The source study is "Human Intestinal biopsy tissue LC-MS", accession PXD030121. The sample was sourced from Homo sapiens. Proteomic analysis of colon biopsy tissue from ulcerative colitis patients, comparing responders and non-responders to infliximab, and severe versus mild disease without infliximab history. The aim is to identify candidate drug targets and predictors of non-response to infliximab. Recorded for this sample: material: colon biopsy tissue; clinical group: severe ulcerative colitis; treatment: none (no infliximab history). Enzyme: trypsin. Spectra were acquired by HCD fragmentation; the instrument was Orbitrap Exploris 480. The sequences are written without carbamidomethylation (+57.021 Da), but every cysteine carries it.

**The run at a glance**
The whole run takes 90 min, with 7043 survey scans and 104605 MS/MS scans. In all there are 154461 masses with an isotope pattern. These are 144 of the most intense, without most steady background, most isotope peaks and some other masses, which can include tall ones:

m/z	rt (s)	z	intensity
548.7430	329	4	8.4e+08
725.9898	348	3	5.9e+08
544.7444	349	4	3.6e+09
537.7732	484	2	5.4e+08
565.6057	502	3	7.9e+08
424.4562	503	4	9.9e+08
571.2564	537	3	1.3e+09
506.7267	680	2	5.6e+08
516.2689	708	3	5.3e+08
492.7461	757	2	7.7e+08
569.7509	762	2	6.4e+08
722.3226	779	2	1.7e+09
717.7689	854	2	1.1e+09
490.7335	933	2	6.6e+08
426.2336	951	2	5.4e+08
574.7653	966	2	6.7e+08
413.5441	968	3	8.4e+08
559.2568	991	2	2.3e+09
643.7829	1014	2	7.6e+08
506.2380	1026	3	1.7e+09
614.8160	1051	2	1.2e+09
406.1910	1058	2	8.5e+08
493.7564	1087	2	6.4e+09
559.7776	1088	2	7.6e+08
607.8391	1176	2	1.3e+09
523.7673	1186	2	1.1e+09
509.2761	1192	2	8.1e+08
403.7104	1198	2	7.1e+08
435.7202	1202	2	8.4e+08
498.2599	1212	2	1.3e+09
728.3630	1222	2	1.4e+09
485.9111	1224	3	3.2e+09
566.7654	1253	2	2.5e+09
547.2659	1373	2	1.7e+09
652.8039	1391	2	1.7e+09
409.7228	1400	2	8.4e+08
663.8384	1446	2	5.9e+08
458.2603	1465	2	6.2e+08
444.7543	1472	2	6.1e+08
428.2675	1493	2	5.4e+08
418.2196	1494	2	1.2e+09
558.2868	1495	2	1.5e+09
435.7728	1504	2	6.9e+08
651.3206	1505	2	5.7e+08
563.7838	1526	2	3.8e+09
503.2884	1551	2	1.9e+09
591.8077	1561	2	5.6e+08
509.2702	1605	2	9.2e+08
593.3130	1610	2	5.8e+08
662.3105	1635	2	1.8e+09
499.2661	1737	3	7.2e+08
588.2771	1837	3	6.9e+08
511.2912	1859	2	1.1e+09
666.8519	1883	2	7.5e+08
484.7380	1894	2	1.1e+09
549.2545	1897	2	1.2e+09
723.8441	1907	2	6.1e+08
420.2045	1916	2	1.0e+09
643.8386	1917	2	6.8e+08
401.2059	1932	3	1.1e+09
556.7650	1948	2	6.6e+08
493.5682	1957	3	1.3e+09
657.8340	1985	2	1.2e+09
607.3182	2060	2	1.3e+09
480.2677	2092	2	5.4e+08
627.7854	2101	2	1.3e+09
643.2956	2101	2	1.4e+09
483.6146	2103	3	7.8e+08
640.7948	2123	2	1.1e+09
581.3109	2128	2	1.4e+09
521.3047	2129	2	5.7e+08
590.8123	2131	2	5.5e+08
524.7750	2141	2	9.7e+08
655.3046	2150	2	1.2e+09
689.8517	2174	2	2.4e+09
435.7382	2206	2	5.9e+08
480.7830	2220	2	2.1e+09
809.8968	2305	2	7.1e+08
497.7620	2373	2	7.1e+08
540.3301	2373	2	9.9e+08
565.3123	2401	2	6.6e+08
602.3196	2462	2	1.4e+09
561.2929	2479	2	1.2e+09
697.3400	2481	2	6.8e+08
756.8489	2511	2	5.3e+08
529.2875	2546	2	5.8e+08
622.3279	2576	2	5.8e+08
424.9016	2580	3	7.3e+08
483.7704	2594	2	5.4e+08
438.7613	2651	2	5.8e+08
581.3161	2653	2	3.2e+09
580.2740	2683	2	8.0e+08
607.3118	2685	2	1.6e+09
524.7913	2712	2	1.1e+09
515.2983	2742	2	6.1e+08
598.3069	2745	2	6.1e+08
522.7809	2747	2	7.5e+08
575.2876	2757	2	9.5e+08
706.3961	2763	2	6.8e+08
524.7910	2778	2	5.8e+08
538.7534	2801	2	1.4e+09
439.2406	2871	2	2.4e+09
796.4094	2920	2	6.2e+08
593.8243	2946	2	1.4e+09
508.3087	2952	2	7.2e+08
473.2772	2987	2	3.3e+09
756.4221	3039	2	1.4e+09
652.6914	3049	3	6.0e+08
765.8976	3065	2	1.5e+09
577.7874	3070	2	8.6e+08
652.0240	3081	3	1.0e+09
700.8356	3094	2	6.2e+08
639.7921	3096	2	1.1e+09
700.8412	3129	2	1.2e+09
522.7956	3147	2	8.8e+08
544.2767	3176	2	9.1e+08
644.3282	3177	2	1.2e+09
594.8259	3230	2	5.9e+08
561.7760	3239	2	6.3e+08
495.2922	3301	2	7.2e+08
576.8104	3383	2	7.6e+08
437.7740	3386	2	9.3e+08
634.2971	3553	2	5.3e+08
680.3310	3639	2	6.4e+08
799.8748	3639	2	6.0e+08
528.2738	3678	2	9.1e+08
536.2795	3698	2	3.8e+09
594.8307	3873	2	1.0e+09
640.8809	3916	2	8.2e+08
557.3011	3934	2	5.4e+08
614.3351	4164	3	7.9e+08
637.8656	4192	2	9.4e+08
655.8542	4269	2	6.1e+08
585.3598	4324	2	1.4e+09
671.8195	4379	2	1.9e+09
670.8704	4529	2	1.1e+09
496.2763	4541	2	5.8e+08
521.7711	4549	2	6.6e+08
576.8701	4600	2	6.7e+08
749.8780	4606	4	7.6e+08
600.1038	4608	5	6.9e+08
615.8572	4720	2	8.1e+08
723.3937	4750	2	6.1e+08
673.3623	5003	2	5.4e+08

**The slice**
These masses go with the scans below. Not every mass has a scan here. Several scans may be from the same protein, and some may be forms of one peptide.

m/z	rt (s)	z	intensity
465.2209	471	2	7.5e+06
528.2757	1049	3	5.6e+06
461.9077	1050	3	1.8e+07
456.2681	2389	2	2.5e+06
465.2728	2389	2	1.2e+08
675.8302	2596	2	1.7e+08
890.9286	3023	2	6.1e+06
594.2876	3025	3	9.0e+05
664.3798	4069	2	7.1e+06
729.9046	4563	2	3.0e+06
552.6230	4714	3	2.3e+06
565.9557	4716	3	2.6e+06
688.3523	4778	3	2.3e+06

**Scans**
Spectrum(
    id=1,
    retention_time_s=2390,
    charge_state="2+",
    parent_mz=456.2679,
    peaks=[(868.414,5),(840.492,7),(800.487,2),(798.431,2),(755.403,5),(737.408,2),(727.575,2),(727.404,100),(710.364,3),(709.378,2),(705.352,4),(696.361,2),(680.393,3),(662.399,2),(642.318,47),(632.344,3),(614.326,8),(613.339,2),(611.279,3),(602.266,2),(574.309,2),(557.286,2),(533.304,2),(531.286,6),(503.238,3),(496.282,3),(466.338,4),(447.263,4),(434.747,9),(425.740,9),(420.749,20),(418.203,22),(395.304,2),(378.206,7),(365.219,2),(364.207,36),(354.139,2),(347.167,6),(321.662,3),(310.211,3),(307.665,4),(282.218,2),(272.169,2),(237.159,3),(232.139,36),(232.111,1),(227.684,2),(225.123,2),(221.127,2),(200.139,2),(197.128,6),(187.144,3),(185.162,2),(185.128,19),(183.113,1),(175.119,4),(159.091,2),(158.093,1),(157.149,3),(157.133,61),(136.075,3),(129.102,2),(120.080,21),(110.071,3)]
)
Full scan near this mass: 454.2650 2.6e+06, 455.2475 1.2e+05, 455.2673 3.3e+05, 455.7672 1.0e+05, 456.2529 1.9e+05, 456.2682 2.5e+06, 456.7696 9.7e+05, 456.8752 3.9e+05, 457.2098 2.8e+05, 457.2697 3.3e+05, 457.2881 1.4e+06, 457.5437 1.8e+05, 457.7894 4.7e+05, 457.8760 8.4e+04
Peaks accounted for:
175.119 → y1
232.139 → y2
347.167 → y3
418.203 → y4
531.286 → y5
614.326 → y6
307.665 → y6(2+)
727.404 → y7
364.207 → y7(2+)
840.492 → y8
420.749 → y8(2+)
185.128 → b2
680.393 → b7
737.408 → b8
158.093 → y1-17
157.133 → a2
447.263 → parent-18(2+)
197.128 → LT(-18.01) internal
310.211 → LLT(-18.01) internal
Possible sequences:
#1 ALLT(-18.01)LADGR (confidence 0.90)

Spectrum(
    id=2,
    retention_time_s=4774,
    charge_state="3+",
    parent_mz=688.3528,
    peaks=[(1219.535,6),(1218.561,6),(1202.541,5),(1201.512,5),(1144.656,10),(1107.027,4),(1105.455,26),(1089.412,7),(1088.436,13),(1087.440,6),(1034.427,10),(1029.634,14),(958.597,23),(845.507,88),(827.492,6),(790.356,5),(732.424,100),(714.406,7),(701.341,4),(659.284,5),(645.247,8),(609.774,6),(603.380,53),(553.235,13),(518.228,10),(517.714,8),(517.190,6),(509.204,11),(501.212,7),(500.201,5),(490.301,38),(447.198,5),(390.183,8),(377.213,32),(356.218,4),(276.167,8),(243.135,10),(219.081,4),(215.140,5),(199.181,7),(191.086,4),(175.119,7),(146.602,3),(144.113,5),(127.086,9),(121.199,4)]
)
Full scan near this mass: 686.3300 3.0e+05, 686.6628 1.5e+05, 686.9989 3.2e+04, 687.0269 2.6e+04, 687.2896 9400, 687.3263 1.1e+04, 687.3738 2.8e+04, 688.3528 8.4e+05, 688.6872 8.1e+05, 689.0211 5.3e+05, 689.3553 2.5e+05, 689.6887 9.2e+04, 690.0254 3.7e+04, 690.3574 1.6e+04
Peaks accounted for:
175.119 → y1
276.167 → y2
377.213 → y3
490.301 → y4
603.380 → y5
732.424 → y6
845.507 → y7
958.597 → y8
1029.634 → y9
1144.656 → y10
219.081 → b2
390.183 → b3
447.198 → b4
790.356 → b8
1034.427 → b10
517.714 → b10(2+)
1105.455 → b11
553.235 → b11(2+)
1218.561 → b12
609.774 → b12(2+)
714.406 → y6-18
827.492 → y7-18
501.212 → b5-17
659.284 → b7-17
509.204 → b10-17(2+)
1087.440 → b11-18
1088.436 → b11-17
1201.512 → b12-17
191.086 → a2
215.140 → LT internal
243.135 → IE internal
356.218 → LIE internal
Possible sequences:
#1 SMK(+43.01)GAGTNEDALIEILTTR (confidence 0.60)
#2 (+43.01)-SMKGAGTNEDALIEILTTR (confidence 0.25)

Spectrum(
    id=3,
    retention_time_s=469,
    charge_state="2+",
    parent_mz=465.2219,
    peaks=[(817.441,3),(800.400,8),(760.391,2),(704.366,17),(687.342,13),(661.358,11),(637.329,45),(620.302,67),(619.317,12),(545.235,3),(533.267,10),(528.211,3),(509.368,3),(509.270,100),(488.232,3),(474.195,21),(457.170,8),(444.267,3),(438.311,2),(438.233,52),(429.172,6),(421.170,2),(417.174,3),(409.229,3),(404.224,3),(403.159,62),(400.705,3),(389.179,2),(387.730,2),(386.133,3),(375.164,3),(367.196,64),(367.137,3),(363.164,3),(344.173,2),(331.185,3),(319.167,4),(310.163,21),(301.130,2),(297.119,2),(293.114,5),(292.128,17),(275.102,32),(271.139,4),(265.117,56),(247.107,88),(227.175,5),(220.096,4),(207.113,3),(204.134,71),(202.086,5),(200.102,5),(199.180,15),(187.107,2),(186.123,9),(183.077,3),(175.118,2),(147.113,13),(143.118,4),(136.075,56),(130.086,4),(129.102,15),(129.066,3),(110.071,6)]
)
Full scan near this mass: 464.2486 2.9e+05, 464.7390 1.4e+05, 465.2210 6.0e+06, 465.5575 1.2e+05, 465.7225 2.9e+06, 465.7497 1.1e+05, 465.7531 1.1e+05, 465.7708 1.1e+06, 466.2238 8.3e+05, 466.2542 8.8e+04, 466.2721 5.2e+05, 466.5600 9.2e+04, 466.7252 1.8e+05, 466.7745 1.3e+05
Peaks accounted for:
147.113 → y1
204.134 → y2
367.196 → y3
438.233 → y4
509.270 → y5
637.329 → y6
319.167 → y6(2+)
800.400 → y7
400.705 → y7(2+)
293.114 → b2
421.170 → b3
129.102 → y1-18
130.086 → y1-17
186.123 → y2-18
187.107 → y2-17
620.302 → y6-17
275.102 → b2-18
403.159 → b3-18
474.195 → b4-18
545.235 → b5-18
265.117 → a2
200.102 → QA internal
271.139 → QAA internal
292.128 → YQ internal
363.164 → YQA internal
136.075 → Y immonium
Possible sequences:
#1 EYQAAYGK (confidence 0.99)

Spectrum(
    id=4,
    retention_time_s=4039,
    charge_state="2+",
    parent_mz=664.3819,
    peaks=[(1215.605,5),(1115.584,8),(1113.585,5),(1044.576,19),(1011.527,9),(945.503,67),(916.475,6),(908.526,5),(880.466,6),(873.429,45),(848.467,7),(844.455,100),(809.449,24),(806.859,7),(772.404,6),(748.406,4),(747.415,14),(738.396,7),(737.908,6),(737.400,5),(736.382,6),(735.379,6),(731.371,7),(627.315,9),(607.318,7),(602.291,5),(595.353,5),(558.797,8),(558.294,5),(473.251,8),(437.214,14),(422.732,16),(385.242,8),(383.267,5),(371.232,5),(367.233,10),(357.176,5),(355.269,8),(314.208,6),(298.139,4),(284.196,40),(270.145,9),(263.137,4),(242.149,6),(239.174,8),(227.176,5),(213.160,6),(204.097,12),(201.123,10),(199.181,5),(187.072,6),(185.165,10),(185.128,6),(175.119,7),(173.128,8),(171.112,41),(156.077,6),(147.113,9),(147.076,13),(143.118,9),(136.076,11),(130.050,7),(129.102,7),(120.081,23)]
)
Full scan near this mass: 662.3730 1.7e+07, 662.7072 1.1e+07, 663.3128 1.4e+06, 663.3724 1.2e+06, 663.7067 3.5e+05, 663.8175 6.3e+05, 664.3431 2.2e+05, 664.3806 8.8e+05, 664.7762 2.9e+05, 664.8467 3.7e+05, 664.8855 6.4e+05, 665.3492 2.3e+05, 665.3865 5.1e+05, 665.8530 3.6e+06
Peaks accounted for:
147.113 → y1
747.415 → y7
844.455 → y8
422.732 → y8(2+)
945.503 → y9
473.251 → y9(2+)
1044.576 → y10
171.112 → b2
284.196 → b3
383.267 → b4
129.102 → y1-18
201.123 → y2-17
143.118 → a2
355.269 → a4
185.128 → AL internal
185.165 → LV-28 internal
187.072 → DA internal
213.160 → LV internal
314.208 → LVT internal
385.242 → ALVT internal
627.315 → PPAVFD internal
120.081 → F immonium
Possible sequences:
#1 VALVTPPAVFDAK (confidence 0.99)

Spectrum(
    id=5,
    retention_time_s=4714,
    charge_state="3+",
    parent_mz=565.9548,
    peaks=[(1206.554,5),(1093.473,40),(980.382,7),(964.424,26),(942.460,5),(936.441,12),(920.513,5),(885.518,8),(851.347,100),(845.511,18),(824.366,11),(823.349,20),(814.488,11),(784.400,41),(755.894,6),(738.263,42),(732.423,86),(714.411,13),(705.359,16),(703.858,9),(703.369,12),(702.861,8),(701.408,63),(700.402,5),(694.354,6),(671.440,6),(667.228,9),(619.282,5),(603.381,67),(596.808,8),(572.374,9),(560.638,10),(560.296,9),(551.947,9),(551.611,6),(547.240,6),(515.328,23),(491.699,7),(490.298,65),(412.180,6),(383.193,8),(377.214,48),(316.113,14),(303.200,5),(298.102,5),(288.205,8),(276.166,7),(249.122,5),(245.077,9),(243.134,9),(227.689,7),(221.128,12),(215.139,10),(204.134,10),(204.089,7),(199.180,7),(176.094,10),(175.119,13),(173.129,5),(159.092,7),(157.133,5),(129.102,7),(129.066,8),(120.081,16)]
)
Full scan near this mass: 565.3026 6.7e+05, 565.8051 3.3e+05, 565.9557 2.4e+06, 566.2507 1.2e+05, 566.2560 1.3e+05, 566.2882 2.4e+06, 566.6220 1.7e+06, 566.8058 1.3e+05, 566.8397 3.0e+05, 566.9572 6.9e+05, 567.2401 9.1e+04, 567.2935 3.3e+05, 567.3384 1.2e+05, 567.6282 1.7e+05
Peaks accounted for:
175.119 → y1
276.166 → y2
377.214 → y3
490.298 → y4
603.381 → y5
732.423 → y6
845.511 → y7
705.359 → y12(2+)
755.894 → y13(2+)
784.400 → y14(2+)
129.066 → b2
667.228 → b7
738.263 → b8
851.347 → b9
964.424 → b10
1093.473 → b11
1206.554 → b12
714.411 → y6-18
823.349 → a9
936.441 → a10
215.139 → LT internal
243.134 → IE internal
Possible sequences:
#1 GAGTNEDALIEILTTR and a sodium ion in place of a proton (+21.982 Da), position not fixed by the fragments (confidence 0.90)

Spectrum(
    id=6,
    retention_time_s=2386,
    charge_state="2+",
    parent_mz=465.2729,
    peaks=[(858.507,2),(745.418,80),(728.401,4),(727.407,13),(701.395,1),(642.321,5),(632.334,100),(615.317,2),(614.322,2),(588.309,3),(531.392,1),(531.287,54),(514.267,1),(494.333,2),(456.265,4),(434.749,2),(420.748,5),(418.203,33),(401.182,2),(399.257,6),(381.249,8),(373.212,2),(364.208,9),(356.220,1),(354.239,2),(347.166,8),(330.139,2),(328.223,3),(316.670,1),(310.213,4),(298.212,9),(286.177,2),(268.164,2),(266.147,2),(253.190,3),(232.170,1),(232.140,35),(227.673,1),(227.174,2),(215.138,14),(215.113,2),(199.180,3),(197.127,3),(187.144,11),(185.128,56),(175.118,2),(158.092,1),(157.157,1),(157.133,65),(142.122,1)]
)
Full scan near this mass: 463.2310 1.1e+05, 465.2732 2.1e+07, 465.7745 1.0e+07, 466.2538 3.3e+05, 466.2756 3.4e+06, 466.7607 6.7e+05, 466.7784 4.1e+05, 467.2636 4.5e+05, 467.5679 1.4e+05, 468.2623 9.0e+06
Against scan 1, this peptide measures about 18.01 Da heavier. Recurring here: scan 1's b2, y1, y2, y3, y4 and y5. Moved by the same mass, divided by the ion's charge: scan 1's y6 to 632.334, y6(2+) to 316.670, y7 to 745.418, y7(2+) to 373.212, y8 to 858.507.
Peaks accounted for:
175.118 → y1
232.140 → y2
347.166 → y3
418.203 → y4
531.287 → y5
266.147 → y5(2+)
632.334 → y6
316.670 → y6(2+)
745.418 → y7
373.212 → y7(2+)
858.507 → y8
185.128 → b2
298.212 → b3
399.257 → b4
158.092 → y1-17
215.113 → y2-17
330.139 → y3-17
614.322 → y6-18
727.407 → y7-18
364.208 → y7-18(2+)
420.748 → y8-18(2+)
381.249 → b4-18
494.333 → b5-18
157.133 → a2
456.265 → parent-18(2+)
187.144 → LT-28 internal
197.127 → LT-18 internal
199.180 → LL-28 internal
215.138 → LT internal
227.174 → LL internal
268.164 → TLA-18 internal
286.177 → TLA internal
310.213 → LLT-18 internal
328.223 → LLT internal
Possible sequences:
#1 ALLTLADGR (confidence 0.99)

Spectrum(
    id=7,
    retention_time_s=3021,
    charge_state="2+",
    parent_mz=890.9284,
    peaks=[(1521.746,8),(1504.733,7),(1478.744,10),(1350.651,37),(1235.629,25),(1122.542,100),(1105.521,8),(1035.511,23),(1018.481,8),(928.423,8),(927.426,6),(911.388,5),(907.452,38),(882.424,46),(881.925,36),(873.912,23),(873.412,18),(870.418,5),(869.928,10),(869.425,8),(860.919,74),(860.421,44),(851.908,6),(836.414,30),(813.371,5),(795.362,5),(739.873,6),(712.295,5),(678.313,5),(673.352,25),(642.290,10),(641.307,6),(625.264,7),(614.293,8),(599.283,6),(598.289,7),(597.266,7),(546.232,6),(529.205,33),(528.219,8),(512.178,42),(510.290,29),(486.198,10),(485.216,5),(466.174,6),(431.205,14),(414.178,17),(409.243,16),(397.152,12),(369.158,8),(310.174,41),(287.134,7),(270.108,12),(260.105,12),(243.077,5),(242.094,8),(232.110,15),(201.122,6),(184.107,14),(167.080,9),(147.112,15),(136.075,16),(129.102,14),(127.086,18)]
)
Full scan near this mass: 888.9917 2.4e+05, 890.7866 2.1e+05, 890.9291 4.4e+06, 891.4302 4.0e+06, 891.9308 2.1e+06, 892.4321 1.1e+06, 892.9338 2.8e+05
Peaks accounted for:
147.112 → y1
310.174 → y2
409.243 → y3
510.290 → y4
673.352 → y5
836.414 → y6
907.452 → y7
1035.511 → y8
1122.542 → y9
1235.629 → y10
1350.651 → y11
1521.746 → y12
260.105 → b2
431.205 → b3
546.232 → b4
129.102 → y1-18
1018.481 → y8-17
1105.521 → y9-17
1504.733 → y12-17
242.094 → b2-18
243.077 → b2-17
414.178 → b3-17
528.219 → b4-18
529.205 → b4-17
641.307 → b5-18
642.290 → b5-17
927.426 → b8-18
928.423 → b8-17
232.110 → a2
881.925 → parent-18(2+)
201.122 → IS internal
287.134 → K(+43.01)D internal
136.075 → Y immonium
882.424 → parent-18(2+) isotope
Possible sequences:
#1 QMK(+43.01)DISQAYYTVYK (confidence 0.90)

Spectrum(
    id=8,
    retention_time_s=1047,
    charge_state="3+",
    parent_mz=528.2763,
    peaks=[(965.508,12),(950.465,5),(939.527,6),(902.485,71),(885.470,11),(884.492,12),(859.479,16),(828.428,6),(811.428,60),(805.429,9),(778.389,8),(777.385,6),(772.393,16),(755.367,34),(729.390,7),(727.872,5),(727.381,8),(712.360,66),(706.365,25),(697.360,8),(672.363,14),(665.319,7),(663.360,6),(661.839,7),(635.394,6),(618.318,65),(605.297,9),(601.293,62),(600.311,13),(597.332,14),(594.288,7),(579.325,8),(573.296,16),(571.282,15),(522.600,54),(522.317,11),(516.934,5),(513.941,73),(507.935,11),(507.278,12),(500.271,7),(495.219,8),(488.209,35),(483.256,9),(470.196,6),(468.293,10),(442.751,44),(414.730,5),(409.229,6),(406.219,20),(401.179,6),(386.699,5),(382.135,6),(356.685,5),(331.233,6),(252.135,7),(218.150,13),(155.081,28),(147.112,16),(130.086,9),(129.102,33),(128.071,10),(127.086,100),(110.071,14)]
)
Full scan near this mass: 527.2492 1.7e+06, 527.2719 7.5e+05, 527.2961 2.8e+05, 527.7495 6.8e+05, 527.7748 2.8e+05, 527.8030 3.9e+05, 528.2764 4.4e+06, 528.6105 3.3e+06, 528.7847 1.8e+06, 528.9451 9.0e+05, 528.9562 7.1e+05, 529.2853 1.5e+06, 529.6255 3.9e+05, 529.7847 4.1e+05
Peaks accounted for:
147.112 → y1
218.150 → y2
331.233 → y3
468.293 → y4
597.332 → y5
712.360 → y6
356.685 → y6(2+)
811.428 → y7
406.219 → y7(2+)
401.179 → b3
488.209 → b4
601.293 → b5
772.393 → b6
386.699 → b6(2+)
129.102 → y1-18
130.086 → y1-17
579.325 → y5-18
965.508 → y8-17
483.256 → y8-17(2+)
470.196 → b4-18
755.367 → b6-17
573.296 → a5
522.600 → parent-17(3+)
382.135 → DEH internal
495.219 → DEHL internal
110.071 → H immonium
Possible sequences:
#1 RDESLK(+43.01)VDEHLAK (confidence 0.90)

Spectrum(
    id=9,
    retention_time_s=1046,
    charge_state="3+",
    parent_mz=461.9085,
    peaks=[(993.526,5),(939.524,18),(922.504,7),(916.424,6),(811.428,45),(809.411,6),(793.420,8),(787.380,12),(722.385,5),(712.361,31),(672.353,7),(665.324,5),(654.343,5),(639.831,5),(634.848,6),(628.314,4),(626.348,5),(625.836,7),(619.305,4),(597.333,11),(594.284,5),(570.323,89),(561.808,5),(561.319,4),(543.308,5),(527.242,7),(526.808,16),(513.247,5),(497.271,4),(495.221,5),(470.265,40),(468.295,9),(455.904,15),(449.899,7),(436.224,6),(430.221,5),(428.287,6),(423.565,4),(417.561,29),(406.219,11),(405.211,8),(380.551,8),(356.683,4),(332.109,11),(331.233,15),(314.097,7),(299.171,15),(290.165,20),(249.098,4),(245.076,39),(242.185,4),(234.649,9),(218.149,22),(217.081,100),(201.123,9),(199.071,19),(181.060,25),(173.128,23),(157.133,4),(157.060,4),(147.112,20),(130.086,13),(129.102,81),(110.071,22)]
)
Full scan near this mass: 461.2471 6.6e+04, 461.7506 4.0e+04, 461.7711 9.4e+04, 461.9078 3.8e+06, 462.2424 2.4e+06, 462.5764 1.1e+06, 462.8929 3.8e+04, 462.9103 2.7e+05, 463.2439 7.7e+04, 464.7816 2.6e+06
Against scan 8, this peptide measures about 199.10 Da lighter. Recurring here: that scan's y2, y3, y4, y5, y6, y6(2+), y7 and y7(2+).
Peaks accounted for:
147.112 → y1
218.149 → y2
331.233 → y3
468.295 → y4
234.649 → y4(2+)
597.333 → y5
299.171 → y5(2+)
712.361 → y6
356.683 → y6(2+)
811.428 → y7
406.219 → y7(2+)
939.524 → y8
470.265 → y8(2+)
526.808 → y9(2+)
570.323 → y10(2+)
380.551 → y10(3+)
634.848 → y11(2+)
423.565 → y11(3+)
245.076 → b2
332.109 → b3
672.353 → b6
787.380 → b7
916.424 → b8
527.242 → b9(2+)
619.305 → b11(2+)
129.102 → y1-18
130.086 → y1-17
201.123 → y2-17
290.165 → y5-18(2+)
793.420 → y7-18
922.504 → y8-17
561.319 → y10-18(2+)
561.808 → y10-17(2+)
625.836 → y11-18(2+)
314.097 → b3-18
654.343 → b6-18
217.081 → a2
455.904 → parent-18(3+)
242.185 → LK internal
428.287 → SLKV internal
495.221 → DEHL internal
110.071 → H immonium
Possible sequences:
#1 DESLKVDEHLAK (confidence 0.99)

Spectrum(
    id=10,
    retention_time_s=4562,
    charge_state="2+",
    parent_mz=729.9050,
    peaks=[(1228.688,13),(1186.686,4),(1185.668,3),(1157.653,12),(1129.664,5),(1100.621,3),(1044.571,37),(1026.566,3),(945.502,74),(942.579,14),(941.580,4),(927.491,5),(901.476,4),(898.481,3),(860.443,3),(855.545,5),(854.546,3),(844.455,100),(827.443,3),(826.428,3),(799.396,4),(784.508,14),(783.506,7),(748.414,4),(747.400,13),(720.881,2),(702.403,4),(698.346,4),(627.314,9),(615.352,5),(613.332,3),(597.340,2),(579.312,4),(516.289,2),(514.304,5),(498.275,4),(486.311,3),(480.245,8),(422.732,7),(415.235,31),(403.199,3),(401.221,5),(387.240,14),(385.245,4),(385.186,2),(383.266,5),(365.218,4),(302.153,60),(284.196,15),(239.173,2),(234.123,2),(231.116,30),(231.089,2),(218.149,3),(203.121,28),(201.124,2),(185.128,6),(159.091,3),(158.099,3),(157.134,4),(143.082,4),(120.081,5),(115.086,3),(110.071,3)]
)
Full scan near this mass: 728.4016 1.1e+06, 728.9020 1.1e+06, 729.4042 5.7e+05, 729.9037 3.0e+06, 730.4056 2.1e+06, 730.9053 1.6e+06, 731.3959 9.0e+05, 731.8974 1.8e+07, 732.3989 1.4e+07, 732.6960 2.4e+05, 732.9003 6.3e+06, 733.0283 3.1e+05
Relative to scan 4, this peptide measures about 131.05 Da heavier. The peaks in common include scan 4's y7, y8, y8(2+), y9 and y10. Moved by the same mass: scan 4's b2 to 302.153 (b3 here), b3 to 415.235 (b4 here), b4 to 514.304 (b5 here).
Peaks accounted for:
218.149 → y2
480.245 → y4
579.312 → y5
747.400 → y7
844.455 → y8
422.732 → y8(2+)
945.502 → y9
1044.571 → y10
1157.653 → y11
1228.688 → y12
231.116 → b2
302.153 → b3
415.235 → b4
514.304 → b5
615.352 → b6
201.124 → y2-17
927.491 → y9-18
1026.566 → y10-18
597.340 → b6-18
203.121 → a2
387.240 → a4
486.311 → a5
157.134 → AL-28 internal
185.128 → AL internal
284.196 → VAL internal
365.218 → PPAV internal
383.266 → VALV internal
385.245 → ALVT internal
627.314 → PPAVFD internal
120.081 → F immonium
Possible sequences:
#1 MVALVTPPAVFDAK (confidence 0.98)

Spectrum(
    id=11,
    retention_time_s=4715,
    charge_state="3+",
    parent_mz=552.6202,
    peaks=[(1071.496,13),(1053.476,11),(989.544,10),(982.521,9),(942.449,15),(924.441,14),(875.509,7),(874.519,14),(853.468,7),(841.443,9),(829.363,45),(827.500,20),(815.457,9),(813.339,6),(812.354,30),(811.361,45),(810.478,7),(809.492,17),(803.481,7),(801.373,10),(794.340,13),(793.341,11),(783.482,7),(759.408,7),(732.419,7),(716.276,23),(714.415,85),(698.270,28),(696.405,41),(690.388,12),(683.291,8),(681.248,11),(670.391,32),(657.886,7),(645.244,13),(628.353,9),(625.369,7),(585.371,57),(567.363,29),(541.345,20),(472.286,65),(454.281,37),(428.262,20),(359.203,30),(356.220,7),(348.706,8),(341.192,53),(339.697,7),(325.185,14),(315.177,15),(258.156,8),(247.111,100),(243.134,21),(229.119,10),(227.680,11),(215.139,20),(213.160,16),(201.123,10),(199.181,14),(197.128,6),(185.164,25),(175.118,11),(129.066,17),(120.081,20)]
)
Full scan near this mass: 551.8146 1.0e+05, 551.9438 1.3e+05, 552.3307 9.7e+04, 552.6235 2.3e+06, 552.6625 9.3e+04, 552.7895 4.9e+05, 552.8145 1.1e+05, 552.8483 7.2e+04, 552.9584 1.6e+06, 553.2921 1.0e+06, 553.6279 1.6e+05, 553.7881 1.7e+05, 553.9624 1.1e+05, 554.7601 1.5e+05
Peaks accounted for:
175.118 → y1
258.156 → y2
359.203 → y3
472.286 → y4
585.371 → y5
714.415 → y6
827.500 → y7
628.353 → y11(2+)
129.066 → b2
645.244 → b7
716.276 → b8
829.363 → b9
942.449 → b10
1071.496 → b11
341.192 → y3-18
454.281 → y4-18
567.363 → y5-18
696.405 → y6-18
348.706 → y6-18(2+)
809.492 → y7-18
810.478 → y7-17
698.270 → b8-18
811.361 → b9-18
924.441 → b10-18
1053.476 → b11-18
801.373 → a9
197.128 → LT-18 internal
215.139 → LT internal
243.134 → IE internal
356.220 → LIE internal
Possible sequences:
#1 GAGTNEDALIEILTT(-18.01)R (confidence 0.80)
#2 GAGTNEDALIEILT(-18.01)TR (confidence 0.10)

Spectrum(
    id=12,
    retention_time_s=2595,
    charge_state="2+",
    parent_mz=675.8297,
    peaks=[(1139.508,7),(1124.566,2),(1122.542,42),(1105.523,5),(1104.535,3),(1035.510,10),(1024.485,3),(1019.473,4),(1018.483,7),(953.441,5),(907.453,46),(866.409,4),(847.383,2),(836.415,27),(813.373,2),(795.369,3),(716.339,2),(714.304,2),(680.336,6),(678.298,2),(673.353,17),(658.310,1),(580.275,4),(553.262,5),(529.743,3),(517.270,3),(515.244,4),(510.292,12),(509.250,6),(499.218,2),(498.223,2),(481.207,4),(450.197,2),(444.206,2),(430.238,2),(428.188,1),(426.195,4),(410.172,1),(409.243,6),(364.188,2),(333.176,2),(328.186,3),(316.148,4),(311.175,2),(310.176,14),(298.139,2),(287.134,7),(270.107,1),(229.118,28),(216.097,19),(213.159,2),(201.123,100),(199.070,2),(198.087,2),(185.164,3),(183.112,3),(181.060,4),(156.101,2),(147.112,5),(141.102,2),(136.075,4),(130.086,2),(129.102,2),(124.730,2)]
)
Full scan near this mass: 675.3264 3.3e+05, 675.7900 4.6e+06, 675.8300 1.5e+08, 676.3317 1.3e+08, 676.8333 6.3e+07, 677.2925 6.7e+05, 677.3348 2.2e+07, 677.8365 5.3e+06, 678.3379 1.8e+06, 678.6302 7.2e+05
Against scan 7, this peptide measures about 430.20 Da lighter. Shared peaks include scan 7's y2, y3, y4, y5, y6, y7, y8 and y9.
Peaks accounted for:
147.112 → y1
310.176 → y2
409.243 → y3
510.292 → y4
673.353 → y5
836.415 → y6
907.453 → y7
1035.510 → y8
1122.542 → y9
229.118 → b2
316.148 → b3
444.206 → b4
515.244 → b5
129.102 → y1-18
130.086 → y1-17
1018.483 → y8-17
509.250 → y8-18(2+)
1104.535 → y9-18
1105.523 → y9-17
553.262 → y9-17(2+)
298.139 → b3-18
426.195 → b4-18
498.223 → b5-17
201.123 → a2
198.087 → SQ-18 internal
216.097 → SQ internal
287.134 → SQA internal
364.188 → YTV internal
450.197 → SQAY internal
499.218 → AYYT internal
136.075 → Y immonium
Possible sequences:
#1 DISQAYYTVYK (confidence 0.99)
Further peaks fit a co-eluting peptide: VLDASWYSPGTR, 2+, precursor 676.33. Ions: b2 213.159, b3 328.186, y4 430.238, y5 517.270, y6 680.336, y7 866.409, y8 953.441, b9 1019.473, y9 1024.485, y10 1139.508

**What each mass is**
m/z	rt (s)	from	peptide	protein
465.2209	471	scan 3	EYQAAYGK	ANXA3
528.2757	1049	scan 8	RDESLK(+43.01)VDEHLAK	ANXA3
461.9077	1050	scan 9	DESLKVDEHLAK	ANXA3
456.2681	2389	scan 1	ALLT(-18.01)LADGR	ANXA3
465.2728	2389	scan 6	ALLTLADGR	ANXA3
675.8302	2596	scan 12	DISQAYYTVYK	ANXA3
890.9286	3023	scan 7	QMK(+43.01)DISQAYYTVYK	ANXA3
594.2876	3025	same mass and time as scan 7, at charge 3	QMK(+43.01)DISQAYYTVYK	ANXA3
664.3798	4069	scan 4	VALVTPPAVFDAK	ANXA3
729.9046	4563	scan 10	MVALVTPPAVFDAK	ANXA3
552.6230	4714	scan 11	GAGTNEDALIEILTT(-18.01)R (site uncertain)	ANXA3
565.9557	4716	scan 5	GAGTNEDALIEILTTR + a sodium ion in place of a proton (+21.982 Da) (site open)	ANXA3
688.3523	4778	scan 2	SMK(+43.01)GAGTNEDALIEILTTR (site uncertain)	ANXA3

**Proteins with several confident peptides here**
- Scans 1, 2, 3, 4, 5, 6, 7, 8, 9, 10, 11 and 12: 10 peptides of Annexin A3 (ANXA3, P12429). These scans cover residues 59-66, 84-97, 102-120, 124-137 and 155-176 of its 323 residues.